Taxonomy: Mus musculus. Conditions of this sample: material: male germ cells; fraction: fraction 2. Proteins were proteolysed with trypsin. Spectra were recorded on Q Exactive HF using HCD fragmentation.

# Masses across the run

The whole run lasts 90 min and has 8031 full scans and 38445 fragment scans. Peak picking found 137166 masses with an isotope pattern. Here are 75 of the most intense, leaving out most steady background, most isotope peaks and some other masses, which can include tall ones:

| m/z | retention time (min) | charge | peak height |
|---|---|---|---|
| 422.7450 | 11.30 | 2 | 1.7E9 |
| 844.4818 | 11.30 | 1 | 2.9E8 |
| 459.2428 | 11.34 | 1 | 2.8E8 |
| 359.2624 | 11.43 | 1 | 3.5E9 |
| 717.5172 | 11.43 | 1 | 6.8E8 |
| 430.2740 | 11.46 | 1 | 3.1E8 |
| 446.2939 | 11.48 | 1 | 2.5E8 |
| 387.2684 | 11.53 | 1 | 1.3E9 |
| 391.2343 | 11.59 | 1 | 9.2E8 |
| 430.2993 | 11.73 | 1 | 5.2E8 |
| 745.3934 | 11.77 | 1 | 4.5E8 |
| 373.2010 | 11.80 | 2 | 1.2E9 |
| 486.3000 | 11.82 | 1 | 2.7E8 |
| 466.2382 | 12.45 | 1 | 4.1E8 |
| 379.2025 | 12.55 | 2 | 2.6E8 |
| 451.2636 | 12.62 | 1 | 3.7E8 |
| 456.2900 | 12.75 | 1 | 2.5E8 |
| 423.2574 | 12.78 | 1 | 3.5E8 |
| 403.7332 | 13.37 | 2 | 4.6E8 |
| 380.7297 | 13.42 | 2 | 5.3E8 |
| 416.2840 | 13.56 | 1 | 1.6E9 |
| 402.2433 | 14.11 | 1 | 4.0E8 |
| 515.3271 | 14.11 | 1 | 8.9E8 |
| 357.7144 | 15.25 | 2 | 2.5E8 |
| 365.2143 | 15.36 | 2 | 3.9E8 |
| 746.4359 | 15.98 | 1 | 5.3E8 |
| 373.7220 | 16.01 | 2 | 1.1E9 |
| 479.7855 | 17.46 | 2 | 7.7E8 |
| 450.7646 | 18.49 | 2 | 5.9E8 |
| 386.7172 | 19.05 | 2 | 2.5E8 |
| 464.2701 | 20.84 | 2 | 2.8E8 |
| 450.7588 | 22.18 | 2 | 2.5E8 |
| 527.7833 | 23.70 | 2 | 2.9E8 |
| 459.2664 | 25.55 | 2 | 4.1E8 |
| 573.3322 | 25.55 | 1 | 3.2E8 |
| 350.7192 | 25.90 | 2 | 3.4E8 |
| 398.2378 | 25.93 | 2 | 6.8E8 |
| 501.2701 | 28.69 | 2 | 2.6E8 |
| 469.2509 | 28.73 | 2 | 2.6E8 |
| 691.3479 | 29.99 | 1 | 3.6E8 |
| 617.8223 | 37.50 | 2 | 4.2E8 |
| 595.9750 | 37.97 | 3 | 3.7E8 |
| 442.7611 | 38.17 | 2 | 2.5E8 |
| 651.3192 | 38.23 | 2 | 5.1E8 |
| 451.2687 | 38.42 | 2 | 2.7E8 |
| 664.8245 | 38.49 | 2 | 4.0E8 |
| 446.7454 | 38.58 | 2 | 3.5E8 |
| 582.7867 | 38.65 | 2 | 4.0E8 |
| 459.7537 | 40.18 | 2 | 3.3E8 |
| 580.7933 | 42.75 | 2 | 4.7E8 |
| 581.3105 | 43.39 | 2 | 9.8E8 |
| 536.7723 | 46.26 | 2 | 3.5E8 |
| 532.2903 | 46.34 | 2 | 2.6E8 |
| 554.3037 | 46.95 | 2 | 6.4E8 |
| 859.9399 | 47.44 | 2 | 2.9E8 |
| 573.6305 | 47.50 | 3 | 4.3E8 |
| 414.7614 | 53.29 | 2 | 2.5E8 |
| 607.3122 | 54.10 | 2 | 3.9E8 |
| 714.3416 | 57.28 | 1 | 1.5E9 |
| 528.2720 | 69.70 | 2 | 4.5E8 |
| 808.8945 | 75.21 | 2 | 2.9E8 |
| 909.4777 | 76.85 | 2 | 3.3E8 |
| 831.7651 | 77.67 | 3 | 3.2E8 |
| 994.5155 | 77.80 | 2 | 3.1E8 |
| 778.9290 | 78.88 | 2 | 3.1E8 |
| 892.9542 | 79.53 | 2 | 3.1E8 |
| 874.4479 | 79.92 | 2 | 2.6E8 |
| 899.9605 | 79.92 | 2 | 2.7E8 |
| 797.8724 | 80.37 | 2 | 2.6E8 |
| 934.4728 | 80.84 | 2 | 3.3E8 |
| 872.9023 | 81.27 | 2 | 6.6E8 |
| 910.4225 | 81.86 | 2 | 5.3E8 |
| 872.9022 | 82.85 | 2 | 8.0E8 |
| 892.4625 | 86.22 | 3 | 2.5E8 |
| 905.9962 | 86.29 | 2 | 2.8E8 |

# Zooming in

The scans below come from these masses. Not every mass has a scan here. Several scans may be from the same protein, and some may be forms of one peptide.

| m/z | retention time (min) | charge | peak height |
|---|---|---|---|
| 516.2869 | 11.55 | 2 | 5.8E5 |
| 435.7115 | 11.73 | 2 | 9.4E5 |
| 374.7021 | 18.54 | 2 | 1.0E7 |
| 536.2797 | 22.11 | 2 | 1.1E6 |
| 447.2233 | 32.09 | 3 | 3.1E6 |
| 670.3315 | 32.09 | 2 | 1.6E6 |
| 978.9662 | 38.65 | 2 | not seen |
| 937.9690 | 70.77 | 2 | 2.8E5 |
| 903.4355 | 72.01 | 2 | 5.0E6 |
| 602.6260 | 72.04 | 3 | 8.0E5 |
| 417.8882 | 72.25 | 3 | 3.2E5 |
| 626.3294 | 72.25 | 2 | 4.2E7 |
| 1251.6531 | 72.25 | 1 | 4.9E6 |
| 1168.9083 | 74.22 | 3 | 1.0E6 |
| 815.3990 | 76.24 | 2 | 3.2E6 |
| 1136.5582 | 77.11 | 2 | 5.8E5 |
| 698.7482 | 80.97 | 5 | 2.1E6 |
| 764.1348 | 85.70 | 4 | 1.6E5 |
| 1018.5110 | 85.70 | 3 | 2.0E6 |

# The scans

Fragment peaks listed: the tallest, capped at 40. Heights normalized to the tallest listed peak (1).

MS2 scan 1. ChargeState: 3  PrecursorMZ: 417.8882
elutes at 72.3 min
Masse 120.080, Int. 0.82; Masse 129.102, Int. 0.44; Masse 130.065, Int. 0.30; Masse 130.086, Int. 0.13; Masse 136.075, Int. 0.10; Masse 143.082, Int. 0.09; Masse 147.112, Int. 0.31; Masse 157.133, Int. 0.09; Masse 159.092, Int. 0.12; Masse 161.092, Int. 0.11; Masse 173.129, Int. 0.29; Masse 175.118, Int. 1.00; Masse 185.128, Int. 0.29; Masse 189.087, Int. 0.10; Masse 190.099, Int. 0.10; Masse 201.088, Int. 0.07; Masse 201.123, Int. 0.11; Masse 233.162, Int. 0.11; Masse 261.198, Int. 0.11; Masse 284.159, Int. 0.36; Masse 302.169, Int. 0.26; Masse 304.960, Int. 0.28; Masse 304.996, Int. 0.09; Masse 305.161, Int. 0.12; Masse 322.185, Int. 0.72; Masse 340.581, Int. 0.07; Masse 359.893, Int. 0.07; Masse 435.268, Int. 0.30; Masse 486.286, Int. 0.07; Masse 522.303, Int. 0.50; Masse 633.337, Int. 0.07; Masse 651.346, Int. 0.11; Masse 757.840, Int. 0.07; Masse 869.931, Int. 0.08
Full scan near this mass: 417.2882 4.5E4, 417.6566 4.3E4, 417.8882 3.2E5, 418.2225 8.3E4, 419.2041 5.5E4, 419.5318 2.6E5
Best hit: TSLALDESLFR [almost certain]
Source protein: Polyadenylate-binding protein 2 (Pabpn1, Q8CCS6)
Assignments:
| m/z | ion |
|---|---|
| 175.118 | y1 |
| 322.185 | y2 |
| 435.268 | y3 |
| 522.303 | y4 |
| 651.346 | y5 |
| 189.087 | b2 |
| 302.169 | b3 |
| 486.286 | b5 |
| 305.161 | y2-NH3 |
| 633.337 | y5-H2O |
| 284.159 | b3-H2O |
| 161.092 | a2 |
| 157.133 | LA-CO internal |
| 173.129 | SL-CO internal |
| 185.128 | LA internal |
| 201.123 | SL internal |
| 120.080 | imm(F) |

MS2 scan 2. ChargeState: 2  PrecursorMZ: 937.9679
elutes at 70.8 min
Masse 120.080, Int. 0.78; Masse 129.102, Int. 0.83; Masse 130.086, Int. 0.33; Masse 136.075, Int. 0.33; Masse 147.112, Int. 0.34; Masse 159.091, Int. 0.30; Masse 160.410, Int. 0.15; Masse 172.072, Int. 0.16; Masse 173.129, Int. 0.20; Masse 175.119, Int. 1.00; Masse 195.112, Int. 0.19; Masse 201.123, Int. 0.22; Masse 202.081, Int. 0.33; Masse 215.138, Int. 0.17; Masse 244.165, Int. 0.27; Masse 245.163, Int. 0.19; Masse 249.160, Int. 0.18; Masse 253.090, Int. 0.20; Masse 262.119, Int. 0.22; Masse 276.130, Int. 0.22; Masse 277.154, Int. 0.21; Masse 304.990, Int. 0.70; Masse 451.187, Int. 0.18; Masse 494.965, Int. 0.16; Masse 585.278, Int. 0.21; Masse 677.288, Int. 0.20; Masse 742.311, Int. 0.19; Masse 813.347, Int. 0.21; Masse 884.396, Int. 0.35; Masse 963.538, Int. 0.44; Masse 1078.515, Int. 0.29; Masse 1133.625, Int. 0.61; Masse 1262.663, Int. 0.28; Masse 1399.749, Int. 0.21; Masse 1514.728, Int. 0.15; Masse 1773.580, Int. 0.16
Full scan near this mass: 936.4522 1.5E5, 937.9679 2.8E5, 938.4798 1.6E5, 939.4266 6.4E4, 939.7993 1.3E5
Best hit: FNVDHEAVLDNVLYAR [highly likely]
Source protein: Meiotic recombination protein DMC1/LIM15 homolog (Dmc1, Q61880)
Assignments:
| m/z | ion |
|---|---|
| 175.119 | y1 |
| 963.538 | y8 |
| 1133.625 | y10 |
| 1262.663 | y11 |
| 1399.749 | y12 |
| 262.119 | b2 |
| 742.311 | b6 |
| 813.347 | b7 |
| 120.080 | imm(F) |
| 136.075 | imm(Y) |

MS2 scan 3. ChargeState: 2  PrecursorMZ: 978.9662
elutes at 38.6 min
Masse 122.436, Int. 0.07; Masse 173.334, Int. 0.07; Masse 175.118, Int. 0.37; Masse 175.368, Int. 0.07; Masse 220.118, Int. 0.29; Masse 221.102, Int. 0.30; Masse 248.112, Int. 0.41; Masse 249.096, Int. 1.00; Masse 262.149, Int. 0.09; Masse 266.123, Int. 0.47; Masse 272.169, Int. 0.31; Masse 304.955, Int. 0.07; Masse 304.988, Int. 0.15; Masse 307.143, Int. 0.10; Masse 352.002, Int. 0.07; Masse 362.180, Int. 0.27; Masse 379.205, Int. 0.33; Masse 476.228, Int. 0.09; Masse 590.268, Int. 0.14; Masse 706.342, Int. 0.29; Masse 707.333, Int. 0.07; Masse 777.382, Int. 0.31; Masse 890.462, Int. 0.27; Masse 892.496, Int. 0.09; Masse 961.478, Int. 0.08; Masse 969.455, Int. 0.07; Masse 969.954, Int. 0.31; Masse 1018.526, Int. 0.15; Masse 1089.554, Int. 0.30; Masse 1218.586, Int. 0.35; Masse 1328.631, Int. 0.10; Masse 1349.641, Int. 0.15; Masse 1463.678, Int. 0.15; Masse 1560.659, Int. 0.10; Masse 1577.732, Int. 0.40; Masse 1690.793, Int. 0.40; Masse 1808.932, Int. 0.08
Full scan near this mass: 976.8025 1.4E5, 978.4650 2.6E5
Best hit: no confident match

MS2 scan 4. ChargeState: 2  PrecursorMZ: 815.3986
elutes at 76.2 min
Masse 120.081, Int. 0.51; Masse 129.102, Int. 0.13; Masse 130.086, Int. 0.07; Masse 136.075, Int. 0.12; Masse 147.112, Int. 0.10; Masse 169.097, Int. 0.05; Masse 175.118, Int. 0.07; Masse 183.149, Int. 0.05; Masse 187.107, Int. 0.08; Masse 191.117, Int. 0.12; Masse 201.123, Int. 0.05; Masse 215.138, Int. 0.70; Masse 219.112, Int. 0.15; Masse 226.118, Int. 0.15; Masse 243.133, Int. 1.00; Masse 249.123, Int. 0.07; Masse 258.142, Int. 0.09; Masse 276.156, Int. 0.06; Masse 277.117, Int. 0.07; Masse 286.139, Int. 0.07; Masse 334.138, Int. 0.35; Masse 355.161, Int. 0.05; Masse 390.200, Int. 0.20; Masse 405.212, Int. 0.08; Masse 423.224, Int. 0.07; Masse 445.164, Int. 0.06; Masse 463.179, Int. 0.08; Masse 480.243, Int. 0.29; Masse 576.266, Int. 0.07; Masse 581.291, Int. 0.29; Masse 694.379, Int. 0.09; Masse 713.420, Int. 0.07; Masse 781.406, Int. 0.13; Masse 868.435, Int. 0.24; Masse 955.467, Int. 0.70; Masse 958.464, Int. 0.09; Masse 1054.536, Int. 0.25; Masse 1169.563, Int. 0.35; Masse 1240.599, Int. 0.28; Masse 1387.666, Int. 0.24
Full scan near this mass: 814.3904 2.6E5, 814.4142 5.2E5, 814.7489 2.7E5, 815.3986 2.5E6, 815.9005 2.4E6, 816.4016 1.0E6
Best hit: IEFADVSSSLTGFEK [almost certain]
Source protein: FYVE, RhoGEF and PH domain-containing protein 6 (Fgd6, Q69ZL1)
Assignments:
| m/z | ion |
|---|---|
| 147.112 | y1 |
| 276.156 | y2 |
| 423.224 | y3 |
| 480.243 | y4 |
| 581.291 | y5 |
| 694.379 | y6 |
| 781.406 | y7 |
| 868.435 | y8 |
| 955.467 | y9 |
| 1054.536 | y10 |
| 1169.563 | y11 |
| 1240.599 | y12 |
| 1387.666 | y13 |
| 243.133 | b2 |
| 390.200 | b3 |
| 576.266 | b5 |
| 129.102 | y1-H2O |
| 130.086 | y1-NH3 |
| 258.142 | y2-H2O |
| 405.212 | y3-H2O |
| 215.138 | a2 |
| 169.097 | VS-H2O internal |
| 187.107 | VS internal |
| 191.117 | FA-CO internal |
| 201.123 | SL internal |
| 219.112 | FA internal |
| 249.123 | EF-CO internal |
| 277.117 | EF internal |
| 286.139 | ADV internal |
| 334.138 | FAD internal |
| 463.179 | EFAD internal |
| 120.081 | imm(F) |

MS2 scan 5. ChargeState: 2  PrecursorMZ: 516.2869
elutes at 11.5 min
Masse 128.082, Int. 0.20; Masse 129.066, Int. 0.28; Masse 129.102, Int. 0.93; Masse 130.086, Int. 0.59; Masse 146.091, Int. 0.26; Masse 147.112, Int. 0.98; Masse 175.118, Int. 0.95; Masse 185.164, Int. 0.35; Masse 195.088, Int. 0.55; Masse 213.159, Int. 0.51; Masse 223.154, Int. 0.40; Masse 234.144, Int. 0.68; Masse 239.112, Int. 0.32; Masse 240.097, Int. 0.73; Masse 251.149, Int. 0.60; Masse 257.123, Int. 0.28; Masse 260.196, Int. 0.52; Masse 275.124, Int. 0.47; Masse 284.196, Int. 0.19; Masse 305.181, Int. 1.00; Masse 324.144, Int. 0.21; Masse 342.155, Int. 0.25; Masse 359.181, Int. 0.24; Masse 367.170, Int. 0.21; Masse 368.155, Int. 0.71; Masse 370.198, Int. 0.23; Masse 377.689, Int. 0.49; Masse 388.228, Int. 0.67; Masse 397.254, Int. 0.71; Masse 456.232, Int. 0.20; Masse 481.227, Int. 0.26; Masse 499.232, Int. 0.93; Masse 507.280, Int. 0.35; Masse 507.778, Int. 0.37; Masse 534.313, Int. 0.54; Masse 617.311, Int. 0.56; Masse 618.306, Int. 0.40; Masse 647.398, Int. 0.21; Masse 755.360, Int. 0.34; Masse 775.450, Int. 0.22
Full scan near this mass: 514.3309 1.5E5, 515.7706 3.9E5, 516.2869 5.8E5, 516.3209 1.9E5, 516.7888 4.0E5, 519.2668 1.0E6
Best hit: QQQIHHIK [almost certain]
Source protein: Vam6/Vps39-like protein (Vps39, Q8R5L3)
Assignments:
| m/z | ion |
|---|---|
| 147.112 | y1 |
| 260.196 | y2 |
| 397.254 | y3 |
| 534.313 | y4 |
| 647.398 | y5 |
| 775.450 | y6 |
| 388.228 | y6^2 |
| 257.123 | b2 |
| 129.102 | y1-H2O |
| 130.086 | y1-NH3 |
| 239.112 | b2-H2O |
| 240.097 | b2-NH3 |
| 367.170 | b3-H2O |
| 368.155 | b3-NH3 |
| 617.311 | b5-H2O |
| 755.360 | b6-NH3 |
| 377.689 | b6-H2O^2 |
| 507.280 | prec-H2O^2 |
| 507.778 | prec-NH3^2 |
| 223.154 | IH-CO internal |
| 251.149 | IH internal |
| 275.124 | HH internal |

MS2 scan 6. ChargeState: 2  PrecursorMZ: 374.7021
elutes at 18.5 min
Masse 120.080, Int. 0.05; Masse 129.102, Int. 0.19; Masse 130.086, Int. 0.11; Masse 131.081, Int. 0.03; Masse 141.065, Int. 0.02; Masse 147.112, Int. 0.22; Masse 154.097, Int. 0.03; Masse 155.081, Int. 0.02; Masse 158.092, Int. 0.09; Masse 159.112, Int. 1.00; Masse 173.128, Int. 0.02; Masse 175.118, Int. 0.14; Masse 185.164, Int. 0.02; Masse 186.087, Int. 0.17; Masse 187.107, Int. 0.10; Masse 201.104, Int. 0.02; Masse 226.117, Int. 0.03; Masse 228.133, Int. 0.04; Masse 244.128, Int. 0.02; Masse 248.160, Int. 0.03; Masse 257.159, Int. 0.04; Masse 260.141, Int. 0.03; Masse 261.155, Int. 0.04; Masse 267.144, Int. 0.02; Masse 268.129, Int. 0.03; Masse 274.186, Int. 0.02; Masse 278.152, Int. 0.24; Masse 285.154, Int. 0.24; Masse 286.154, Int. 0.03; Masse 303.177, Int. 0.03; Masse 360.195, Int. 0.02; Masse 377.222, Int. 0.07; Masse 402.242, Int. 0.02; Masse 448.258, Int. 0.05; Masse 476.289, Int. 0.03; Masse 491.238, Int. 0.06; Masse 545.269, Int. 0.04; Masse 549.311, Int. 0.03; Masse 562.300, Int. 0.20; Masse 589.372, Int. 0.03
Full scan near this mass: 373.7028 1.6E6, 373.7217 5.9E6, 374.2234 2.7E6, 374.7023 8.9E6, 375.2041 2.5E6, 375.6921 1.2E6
Best hit: SVNAVMK [almost certain]
Source protein: T-complex protein 1 subunit delta (Cct4, P80315)
Assignments:
| m/z | ion |
|---|---|
| 147.112 | y1 |
| 278.152 | y2 |
| 377.222 | y3 |
| 448.258 | y4 |
| 562.300 | y5 |
| 187.107 | b2 |
| 129.102 | y1-H2O |
| 130.086 | y1-NH3 |
| 260.141 | y2-H2O |
| 360.195 | y3-NH3 |
| 545.269 | y5-NH3 |
| 159.112 | a2 |
| 158.092 | NA-CO internal |
| 186.087 | NA internal |
| 285.154 | VNA internal |

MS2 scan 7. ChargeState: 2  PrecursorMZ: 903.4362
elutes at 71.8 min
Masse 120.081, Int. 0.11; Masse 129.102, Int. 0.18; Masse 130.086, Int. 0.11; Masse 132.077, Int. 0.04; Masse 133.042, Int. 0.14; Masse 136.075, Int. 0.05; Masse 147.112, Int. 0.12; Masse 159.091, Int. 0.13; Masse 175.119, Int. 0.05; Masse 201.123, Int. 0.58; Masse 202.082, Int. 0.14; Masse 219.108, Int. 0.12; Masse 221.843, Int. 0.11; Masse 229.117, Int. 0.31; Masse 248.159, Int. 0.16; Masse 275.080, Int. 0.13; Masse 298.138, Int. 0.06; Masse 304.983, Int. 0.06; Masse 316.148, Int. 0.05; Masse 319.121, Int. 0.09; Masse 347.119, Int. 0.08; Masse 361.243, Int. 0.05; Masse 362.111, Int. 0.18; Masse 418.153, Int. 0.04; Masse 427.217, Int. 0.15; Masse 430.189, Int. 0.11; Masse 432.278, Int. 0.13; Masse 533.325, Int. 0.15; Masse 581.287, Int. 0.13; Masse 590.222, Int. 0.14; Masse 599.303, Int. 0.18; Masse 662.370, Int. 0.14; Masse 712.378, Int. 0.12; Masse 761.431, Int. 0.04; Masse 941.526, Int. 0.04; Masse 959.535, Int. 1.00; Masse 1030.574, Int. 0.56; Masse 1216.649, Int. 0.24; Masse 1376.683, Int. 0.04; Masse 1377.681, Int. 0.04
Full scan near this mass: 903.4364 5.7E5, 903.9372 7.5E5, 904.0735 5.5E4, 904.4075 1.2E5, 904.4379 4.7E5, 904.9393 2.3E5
Best hit: DISNC[+57.0215]WAPTVETAITK [almost certain]
Source protein: WD repeat-containing protein 43 (Wdr43, Q6ZQL4)
Assignments:
| m/z | ion |
|---|---|
| 147.112 | y1 |
| 248.159 | y2 |
| 361.243 | y3 |
| 432.278 | y4 |
| 533.325 | y5 |
| 662.370 | y6 |
| 761.431 | y7 |
| 959.535 | y9 |
| 1030.574 | y10 |
| 1216.649 | y11 |
| 1376.683 | y12 |
| 229.117 | b2 |
| 316.148 | b3 |
| 430.189 | b4 |
| 590.222 | b5 |
| 129.102 | y1-H2O |
| 130.086 | y1-NH3 |
| 941.526 | y9-H2O |
| 298.138 | b3-H2O |
| 201.123 | a2 |
| 202.082 | SN internal |
| 275.080 | NC[+57.0215] internal |
| 362.111 | SNC[+57.0215] internal |
| 418.153 | C[+57.0215]WA internal |
| 427.217 | PTVE internal |
| 599.303 | PTVETA internal |
| 133.042 | imm(C(cam)) |
| 159.091 | imm(W) |
| 1377.681 | y12+i |

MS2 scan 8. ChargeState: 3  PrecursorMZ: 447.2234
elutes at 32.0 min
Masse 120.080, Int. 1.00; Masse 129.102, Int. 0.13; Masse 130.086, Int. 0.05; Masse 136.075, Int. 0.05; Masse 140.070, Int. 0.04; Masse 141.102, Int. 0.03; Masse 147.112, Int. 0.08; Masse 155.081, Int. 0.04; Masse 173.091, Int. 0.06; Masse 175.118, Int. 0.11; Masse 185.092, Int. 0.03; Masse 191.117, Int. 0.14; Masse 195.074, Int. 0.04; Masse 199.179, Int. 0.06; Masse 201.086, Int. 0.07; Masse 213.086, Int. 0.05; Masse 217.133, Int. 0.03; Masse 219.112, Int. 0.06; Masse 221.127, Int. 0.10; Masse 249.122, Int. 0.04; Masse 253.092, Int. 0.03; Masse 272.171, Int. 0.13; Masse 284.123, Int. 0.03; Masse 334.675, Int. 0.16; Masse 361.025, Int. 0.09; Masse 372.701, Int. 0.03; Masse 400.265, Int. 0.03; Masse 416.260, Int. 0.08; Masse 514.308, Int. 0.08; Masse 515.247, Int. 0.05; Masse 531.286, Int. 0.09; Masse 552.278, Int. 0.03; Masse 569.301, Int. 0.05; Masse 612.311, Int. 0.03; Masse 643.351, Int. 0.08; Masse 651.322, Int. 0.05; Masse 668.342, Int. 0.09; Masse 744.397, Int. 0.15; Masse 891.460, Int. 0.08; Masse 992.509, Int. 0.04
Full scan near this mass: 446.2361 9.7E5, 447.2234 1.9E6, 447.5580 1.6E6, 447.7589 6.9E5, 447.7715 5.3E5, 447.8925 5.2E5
Best hit: FAETFTENKPR [almost certain]
Source protein: Angiogenic factor with G patch and FHA domains 1 (Aggf1, Q7TN31)
Assignments:
| m/z | ion |
|---|---|
| 175.118 | y1 |
| 272.171 | y2 |
| 400.265 | y3 |
| 514.308 | y4 |
| 643.351 | y5 |
| 744.397 | y6 |
| 372.701 | y6^2 |
| 891.460 | y7 |
| 992.509 | y8 |
| 219.112 | b2 |
| 552.278 | y9-H2O^2 |
| 191.117 | a2 |
| 173.091 | AE-CO internal |
| 201.086 | AE internal |
| 221.127 | TF-CO internal |
| 249.122 | TF internal |
| 120.080 | imm(F) |

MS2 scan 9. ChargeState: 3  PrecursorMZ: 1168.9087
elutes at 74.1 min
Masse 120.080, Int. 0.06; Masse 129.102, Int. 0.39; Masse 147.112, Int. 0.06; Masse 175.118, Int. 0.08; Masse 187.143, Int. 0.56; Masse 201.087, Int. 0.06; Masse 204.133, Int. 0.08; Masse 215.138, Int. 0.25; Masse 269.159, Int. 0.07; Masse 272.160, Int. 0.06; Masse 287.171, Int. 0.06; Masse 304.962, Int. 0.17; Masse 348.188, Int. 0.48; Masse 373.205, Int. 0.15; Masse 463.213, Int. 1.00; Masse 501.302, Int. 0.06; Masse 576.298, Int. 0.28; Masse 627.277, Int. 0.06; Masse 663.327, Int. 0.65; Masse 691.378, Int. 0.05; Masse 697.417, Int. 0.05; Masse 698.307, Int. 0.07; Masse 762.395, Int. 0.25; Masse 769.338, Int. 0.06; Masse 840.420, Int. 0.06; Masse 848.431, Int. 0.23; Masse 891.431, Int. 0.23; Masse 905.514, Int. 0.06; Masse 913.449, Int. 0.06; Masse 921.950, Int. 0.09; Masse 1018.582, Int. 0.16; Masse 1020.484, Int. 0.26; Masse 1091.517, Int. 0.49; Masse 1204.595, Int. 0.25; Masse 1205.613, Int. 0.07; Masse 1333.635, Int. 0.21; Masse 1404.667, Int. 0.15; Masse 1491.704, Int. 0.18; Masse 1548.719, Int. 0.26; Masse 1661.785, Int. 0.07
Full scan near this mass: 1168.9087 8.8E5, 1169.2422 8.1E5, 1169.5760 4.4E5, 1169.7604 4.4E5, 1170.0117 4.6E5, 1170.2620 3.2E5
Best hit: TIGTKPVAHIDQFTADM[+15.9949]LGSAELAEEVSLN[+0.9840]GSGK picked at isotope +1 [highly likely]
Source protein: T-complex protein 1 subunit delta (Cct4, P80315)
Assignments:
| m/z | ion |
|---|---|
| 147.112 | y1 |
| 204.133 | y2 |
| 348.188 | y4 |
| 463.213 | y5 |
| 576.298 | y6 |
| 663.327 | y7 |
| 762.395 | y8 |
| 891.431 | y9 |
| 1020.484 | y10 |
| 1091.517 | y11 |
| 1204.595 | y12 |
| 1333.635 | y13 |
| 1404.667 | y14 |
| 1491.704 | y15 |
| 1548.719 | y16 |
| 215.138 | b2 |
| 272.160 | b3 |
| 373.205 | b4 |
| 501.302 | b5 |
| 697.417 | b7 |
| 905.514 | b9 |
| 1018.582 | b10 |
| 848.431 | b16^2 |
| 921.950 | b17^2 |
| 129.102 | y1-H2O |
| 913.449 | b17-NH3^2 |
| 187.143 | a2 |
| 201.087 | AE internal |
| 269.159 | GTK-H2O internal |
| 287.171 | GTK internal |
| 120.080 | imm(F) |

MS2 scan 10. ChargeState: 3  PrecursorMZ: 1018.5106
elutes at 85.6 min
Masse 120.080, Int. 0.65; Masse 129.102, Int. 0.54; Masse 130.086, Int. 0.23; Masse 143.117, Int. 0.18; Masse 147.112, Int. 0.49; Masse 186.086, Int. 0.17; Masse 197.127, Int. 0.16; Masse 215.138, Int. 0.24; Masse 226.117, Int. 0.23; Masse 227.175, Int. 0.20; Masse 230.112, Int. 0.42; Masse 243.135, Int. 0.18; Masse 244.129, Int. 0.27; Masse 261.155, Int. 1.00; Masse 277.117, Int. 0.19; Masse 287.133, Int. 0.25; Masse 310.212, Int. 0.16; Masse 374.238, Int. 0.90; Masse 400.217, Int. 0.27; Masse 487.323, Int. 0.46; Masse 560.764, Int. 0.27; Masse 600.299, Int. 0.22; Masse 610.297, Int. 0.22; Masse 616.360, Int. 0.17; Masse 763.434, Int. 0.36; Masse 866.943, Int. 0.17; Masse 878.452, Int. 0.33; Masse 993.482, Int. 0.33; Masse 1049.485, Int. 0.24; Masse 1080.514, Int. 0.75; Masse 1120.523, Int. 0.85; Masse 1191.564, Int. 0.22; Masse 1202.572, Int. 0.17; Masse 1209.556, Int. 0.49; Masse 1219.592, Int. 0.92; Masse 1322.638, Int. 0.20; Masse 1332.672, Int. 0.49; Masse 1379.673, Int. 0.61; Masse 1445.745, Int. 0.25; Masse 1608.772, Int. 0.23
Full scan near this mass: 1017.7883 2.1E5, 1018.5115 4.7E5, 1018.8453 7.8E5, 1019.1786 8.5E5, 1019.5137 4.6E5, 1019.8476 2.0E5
Best hit: KDDLQTNSFAVLLTQGLESN[+0.9840]DFEILNK [almost certain]
Source protein: WD repeat-containing protein 43 (Wdr43, Q6ZQL4)
Assignments:
| m/z | ion |
|---|---|
| 147.112 | y1 |
| 261.155 | y2 |
| 374.238 | y3 |
| 487.323 | y4 |
| 616.360 | y5 |
| 763.434 | y6 |
| 878.452 | y7 |
| 993.482 | y8 |
| 1080.514 | y9 |
| 1209.556 | y10 |
| 1322.638 | y11 |
| 1379.673 | y12 |
| 1608.772 | y14 |
| 244.129 | b2 |
| 600.299 | b5 |
| 1049.485 | b9 |
| 1120.523 | b10 |
| 560.764 | b10^2 |
| 1219.592 | b11 |
| 610.297 | b11^2 |
| 1332.672 | b12 |
| 1445.745 | b13 |
| 129.102 | y1-H2O |
| 130.086 | y1-NH3 |
| 226.117 | b2-H2O |
| 1202.572 | b11-NH3 |
| 186.086 | QG internal |
| 197.127 | LT-H2O internal |
| 215.138 | LT internal |
| 227.175 | LL internal |
| 230.112 | QT internal |
| 243.135 | LE internal |
| 277.117 | FE internal |
| 287.133 | TQG internal |
| 400.217 | LTQG internal |
| 120.080 | imm(F) |

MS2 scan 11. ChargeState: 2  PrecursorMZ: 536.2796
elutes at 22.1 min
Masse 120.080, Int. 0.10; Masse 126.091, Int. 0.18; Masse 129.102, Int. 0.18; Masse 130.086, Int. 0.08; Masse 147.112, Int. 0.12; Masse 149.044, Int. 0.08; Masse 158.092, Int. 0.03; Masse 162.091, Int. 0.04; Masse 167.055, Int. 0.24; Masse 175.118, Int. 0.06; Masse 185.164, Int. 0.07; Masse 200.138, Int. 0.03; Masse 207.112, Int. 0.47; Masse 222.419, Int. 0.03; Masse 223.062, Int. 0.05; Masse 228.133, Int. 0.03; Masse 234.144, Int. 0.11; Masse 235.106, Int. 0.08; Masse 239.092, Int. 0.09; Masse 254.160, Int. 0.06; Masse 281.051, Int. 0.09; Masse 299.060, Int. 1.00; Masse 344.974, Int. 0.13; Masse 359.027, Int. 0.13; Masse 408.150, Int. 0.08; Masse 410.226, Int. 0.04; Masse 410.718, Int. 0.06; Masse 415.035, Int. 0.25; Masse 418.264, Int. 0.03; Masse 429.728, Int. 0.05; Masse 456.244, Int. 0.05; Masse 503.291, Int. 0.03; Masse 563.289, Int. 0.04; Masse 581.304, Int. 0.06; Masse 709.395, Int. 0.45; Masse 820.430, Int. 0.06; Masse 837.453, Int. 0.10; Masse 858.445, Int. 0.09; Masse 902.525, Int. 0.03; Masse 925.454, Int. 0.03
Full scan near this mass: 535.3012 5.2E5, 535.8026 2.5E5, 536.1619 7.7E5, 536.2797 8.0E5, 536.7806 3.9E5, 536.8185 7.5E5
Best hit: SFQPRPPDK [almost certain]
Source protein: Cytochrome c oxidase assembly protein COX19 (Cox19, Q8K0C8)
Assignments:
| m/z | ion |
|---|---|
| 147.112 | y1 |
| 456.244 | y4 |
| 709.395 | y6 |
| 837.453 | y7 |
| 235.106 | b2 |
| 925.454 | b8 |
| 129.102 | y1-H2O |
| 130.086 | y1-NH3 |
| 820.430 | y7-NH3 |
| 410.226 | y7-H2O^2 |
| 410.718 | y7-NH3^2 |
| 207.112 | a2 |
| 563.289 | PRPPD internal |
| 120.080 | imm(F) |

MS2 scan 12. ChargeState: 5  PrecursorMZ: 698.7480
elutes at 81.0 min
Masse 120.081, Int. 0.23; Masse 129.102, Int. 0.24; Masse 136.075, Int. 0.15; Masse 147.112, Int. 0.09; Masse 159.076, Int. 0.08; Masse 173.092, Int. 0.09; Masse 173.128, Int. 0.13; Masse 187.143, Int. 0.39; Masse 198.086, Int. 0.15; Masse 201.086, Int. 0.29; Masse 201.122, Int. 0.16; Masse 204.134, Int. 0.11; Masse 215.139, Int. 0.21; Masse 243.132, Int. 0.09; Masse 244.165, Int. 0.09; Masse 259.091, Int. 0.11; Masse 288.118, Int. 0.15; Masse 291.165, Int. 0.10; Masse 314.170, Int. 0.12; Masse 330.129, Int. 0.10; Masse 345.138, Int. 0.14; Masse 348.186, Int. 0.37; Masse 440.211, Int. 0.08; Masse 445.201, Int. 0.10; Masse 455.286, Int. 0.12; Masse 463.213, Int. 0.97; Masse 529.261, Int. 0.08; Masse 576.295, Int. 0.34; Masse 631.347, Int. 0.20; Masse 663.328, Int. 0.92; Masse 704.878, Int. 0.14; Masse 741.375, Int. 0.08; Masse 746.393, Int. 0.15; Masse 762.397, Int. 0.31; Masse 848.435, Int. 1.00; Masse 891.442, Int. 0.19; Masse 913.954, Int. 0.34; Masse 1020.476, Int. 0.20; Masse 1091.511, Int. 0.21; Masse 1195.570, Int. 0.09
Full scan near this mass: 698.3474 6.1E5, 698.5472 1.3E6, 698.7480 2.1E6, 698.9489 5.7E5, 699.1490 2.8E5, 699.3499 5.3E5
Best hit: TIGTKPVAHIDQFTADMLGSAELAEEVSLN[+0.9840]GSGK picked at isotope +2 [highly likely]
Source protein: T-complex protein 1 subunit delta (Cct4, P80315)
Assignments:
| m/z | ion |
|---|---|
| 147.112 | y1 |
| 204.134 | y2 |
| 291.165 | y3 |
| 348.186 | y4 |
| 463.213 | y5 |
| 576.295 | y6 |
| 663.328 | y7 |
| 762.397 | y8 |
| 891.442 | y9 |
| 1020.476 | y10 |
| 1091.511 | y11 |
| 215.139 | b2 |
| 631.347 | b12^2 |
| 704.878 | b13^2 |
| 848.435 | b16^2 |
| 913.954 | b17^2 |
| 129.102 | y1-H2O |
| 445.201 | y5-H2O |
| 746.393 | b14-H2O^2 |
| 187.143 | a2 |
| 244.165 | a3 |
| 159.076 | GT internal |
| 173.092 | TA internal |
| 173.128 | SL-CO internal |
| 201.086 | AE internal |
| 201.122 | SL internal |
| 243.132 | EL internal |
| 259.091 | EE internal |
| 288.118 | TAD internal |
| 314.170 | AEL internal |
| 330.129 | AEE internal |
| 345.138 | GSAE internal |
| 120.081 | imm(F) |

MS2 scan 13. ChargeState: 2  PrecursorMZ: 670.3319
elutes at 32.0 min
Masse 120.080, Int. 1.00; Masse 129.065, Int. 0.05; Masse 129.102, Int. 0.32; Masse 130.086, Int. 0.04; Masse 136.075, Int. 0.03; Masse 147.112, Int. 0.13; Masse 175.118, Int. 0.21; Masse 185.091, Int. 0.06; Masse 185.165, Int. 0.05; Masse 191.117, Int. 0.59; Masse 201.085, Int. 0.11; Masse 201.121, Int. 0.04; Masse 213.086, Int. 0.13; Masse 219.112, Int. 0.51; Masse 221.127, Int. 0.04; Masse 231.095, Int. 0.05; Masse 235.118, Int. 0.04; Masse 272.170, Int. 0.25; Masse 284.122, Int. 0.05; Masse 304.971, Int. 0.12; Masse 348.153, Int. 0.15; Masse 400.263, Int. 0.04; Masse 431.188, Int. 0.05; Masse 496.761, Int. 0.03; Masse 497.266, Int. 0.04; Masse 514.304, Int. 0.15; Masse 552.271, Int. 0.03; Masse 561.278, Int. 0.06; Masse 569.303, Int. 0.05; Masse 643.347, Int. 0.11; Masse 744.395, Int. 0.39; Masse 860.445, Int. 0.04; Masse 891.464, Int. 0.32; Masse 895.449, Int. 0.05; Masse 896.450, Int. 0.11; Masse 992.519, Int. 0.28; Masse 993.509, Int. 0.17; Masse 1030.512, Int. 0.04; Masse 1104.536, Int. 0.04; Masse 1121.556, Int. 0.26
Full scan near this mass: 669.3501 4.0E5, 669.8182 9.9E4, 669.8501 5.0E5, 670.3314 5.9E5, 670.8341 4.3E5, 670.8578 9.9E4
Same neutral mass as scan 8, in a different charge state and at about the same time. Recurring here: scan 8's y1, y2, y3, y4, y5, y6, y7 and y8.
Best hit: FAETFTENKPR [almost certain]
Source protein: Angiogenic factor with G patch and FHA domains 1 (Aggf1, Q7TN31)
Assignments:
| m/z | ion |
|---|---|
| 175.118 | y1 |
| 272.170 | y2 |
| 400.263 | y3 |
| 514.304 | y4 |
| 643.347 | y5 |
| 744.395 | y6 |
| 891.464 | y7 |
| 992.519 | y8 |
| 496.761 | y8^2 |
| 1121.556 | y9 |
| 561.278 | y9^2 |
| 219.112 | b2 |
| 348.153 | b3 |
| 1104.536 | y9-NH3 |
| 552.271 | y9-H2O^2 |
| 431.188 | b4-H2O |
| 191.117 | a2 |
| 201.085 | AE internal |
| 213.086 | ET-H2O internal |
| 231.095 | ET internal |
| 120.080 | imm(F) |
| 497.266 | y8^2+i |

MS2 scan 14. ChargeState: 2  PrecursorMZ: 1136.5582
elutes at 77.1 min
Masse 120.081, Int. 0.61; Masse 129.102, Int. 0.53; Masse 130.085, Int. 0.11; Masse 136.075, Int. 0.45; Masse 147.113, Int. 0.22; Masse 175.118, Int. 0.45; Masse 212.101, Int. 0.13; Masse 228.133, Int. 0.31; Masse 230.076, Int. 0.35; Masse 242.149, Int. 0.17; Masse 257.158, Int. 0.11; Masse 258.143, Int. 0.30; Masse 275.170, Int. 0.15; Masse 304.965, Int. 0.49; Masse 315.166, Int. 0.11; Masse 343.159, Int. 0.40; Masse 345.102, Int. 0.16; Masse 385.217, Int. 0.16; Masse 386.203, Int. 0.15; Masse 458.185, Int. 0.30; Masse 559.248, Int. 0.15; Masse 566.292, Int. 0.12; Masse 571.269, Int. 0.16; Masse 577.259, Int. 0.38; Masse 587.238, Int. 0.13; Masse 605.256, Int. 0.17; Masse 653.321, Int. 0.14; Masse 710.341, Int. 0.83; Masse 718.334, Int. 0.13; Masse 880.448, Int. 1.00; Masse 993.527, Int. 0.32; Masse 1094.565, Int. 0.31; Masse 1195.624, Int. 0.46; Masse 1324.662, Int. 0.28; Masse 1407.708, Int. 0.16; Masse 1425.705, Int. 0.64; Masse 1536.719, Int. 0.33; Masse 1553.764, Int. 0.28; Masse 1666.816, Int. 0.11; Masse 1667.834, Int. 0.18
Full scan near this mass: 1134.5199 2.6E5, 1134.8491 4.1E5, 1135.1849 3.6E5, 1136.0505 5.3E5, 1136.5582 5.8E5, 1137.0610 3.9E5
Best hit: FDDGGLLQTETTLGLGSYQQK picked at isotope +1 [almost certain]
Source protein: Transmembrane protein 131 (Tmem131, O70472)
Assignments:
| m/z | ion |
|---|---|
| 147.113 | y1 |
| 275.170 | y2 |
| 566.292 | y4 |
| 653.321 | y5 |
| 710.341 | y6 |
| 880.448 | y8 |
| 993.527 | y9 |
| 1094.565 | y10 |
| 1195.624 | y11 |
| 1324.662 | y12 |
| 1425.705 | y13 |
| 1553.764 | y14 |
| 605.256 | b6 |
| 718.334 | b7 |
| 129.102 | y1-H2O |
| 130.085 | y1-NH3 |
| 257.158 | y2-H2O |
| 258.143 | y2-NH3 |
| 385.217 | y3-H2O |
| 386.203 | y3-NH3 |
| 1407.708 | y13-H2O |
| 1536.719 | y14-NH3 |
| 587.238 | b6-H2O |
| 577.259 | a6 |
| 228.133 | GGL internal |
| 230.076 | DGG internal |
| 242.149 | LQ internal |
| 315.166 | GLGS internal |
| 343.159 | DGGL internal |
| 345.102 | DDGG internal |
| 120.081 | imm(F) |
| 136.075 | imm(Y) |

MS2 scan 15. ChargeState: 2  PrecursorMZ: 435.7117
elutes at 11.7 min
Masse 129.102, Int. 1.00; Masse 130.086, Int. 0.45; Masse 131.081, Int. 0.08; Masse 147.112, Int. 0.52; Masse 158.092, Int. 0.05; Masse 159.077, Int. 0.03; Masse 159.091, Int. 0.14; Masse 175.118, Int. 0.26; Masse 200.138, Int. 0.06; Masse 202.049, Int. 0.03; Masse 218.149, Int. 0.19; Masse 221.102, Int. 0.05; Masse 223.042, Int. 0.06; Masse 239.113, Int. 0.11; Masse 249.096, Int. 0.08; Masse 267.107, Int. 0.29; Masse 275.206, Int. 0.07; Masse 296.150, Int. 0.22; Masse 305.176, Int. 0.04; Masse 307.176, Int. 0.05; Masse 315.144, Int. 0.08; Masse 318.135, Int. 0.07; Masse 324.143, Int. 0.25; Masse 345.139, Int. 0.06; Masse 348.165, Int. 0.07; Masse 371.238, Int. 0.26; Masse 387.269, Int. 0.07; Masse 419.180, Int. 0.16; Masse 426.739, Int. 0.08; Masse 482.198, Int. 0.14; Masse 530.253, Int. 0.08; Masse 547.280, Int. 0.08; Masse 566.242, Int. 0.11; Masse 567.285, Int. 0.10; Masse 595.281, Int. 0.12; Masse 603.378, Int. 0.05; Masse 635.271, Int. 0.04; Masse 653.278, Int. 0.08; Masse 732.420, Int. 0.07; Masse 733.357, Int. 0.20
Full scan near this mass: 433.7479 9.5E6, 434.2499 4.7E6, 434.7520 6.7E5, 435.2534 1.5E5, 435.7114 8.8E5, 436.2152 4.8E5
Best hit: HWQNSAK [almost certain]
Source protein: RIKEN cDNA 2900026A02 gene (2900026A02Rik, A0A1B0GR85)
Assignments:
| m/z | ion |
|---|---|
| 147.112 | y1 |
| 218.149 | y2 |
| 305.176 | y3 |
| 547.280 | y5 |
| 733.357 | y6 |
| 324.143 | b2 |
| 566.242 | b4 |
| 653.278 | b5 |
| 129.102 | y1-H2O |
| 130.086 | y1-NH3 |
| 200.138 | y2-H2O |
| 530.253 | y5-NH3 |
| 635.271 | b5-H2O |
| 318.135 | b5-H2O^2 |
| 296.150 | a2 |
| 131.081 | SA-CO internal |
| 159.077 | SA internal |
| 315.144 | WQ internal |
| 159.091 | imm(W) |

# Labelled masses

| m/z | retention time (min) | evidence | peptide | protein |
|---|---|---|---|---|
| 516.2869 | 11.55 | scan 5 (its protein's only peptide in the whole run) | QQQIHHIK | Vps39 (rests on one peptide) |
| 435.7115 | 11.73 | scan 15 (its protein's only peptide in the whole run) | HWQNSAK | RIKEN cDNA 2900026A02 gene (A0A1B0GR85) (rests on one peptide) |
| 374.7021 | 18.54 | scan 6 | SVNAVMK | Cct4 |
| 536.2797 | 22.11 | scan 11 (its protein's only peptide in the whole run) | SFQPRPPDK | Cox19 (rests on one peptide) |
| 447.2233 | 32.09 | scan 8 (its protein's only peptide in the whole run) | FAETFTENKPR | Aggf1 (rests on one peptide) |
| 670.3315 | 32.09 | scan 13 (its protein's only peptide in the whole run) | FAETFTENKPR | Aggf1 (rests on one peptide) |
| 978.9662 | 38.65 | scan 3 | unknown | - |
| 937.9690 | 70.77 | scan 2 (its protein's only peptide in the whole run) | FNVDHEAVLDNVLYAR | Dmc1 (rests on one peptide) |
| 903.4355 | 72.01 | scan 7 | DISNC[+57.0215]WAPTVETAITK | Wdr43 |
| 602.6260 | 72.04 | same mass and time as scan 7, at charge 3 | DISNC[+57.0215]WAPTVETAITK | Wdr43 |
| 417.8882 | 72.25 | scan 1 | TSLALDESLFR | Pabpn1 |
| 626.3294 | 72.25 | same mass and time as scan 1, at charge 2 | TSLALDESLFR | Pabpn1 |
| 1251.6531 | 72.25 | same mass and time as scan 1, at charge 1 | TSLALDESLFR | Pabpn1 |
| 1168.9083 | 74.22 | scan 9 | TIGTKPVAHIDQFTADM[+15.9949]LGSAELAEEVSLN[+0.9840]GSGK picked at isotope +1 | Cct4 |
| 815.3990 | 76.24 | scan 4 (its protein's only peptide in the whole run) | IEFADVSSSLTGFEK | Fgd6 (rests on one peptide) |
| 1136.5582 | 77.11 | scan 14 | FDDGGLLQTETTLGLGSYQQK picked at isotope +1 | Tmem131 |
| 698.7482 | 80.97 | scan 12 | TIGTKPVAHIDQFTADMLGSAELAEEVSLN[+0.9840]GSGK picked at isotope +2 | Cct4 |
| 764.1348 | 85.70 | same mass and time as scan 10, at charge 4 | KDDLQTNSFAVLLTQGLESN[+0.9840]DFEILNK | Wdr43 |
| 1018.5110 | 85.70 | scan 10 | KDDLQTNSFAVLLTQGLESN[+0.9840]DFEILNK | Wdr43 |

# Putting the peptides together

- Scans 6, 9 and 12: 2 peptides of T-complex protein 1 subunit delta (Cct4, P80315). These scans cover residues 187-193 and 339-372 of its 539 residues.
- Scans 7 and 10: 2 peptides of WD repeat-containing protein 43 (Wdr43, Q6ZQL4). These scans cover residues 375-390 and 452-478 of its 677 residues.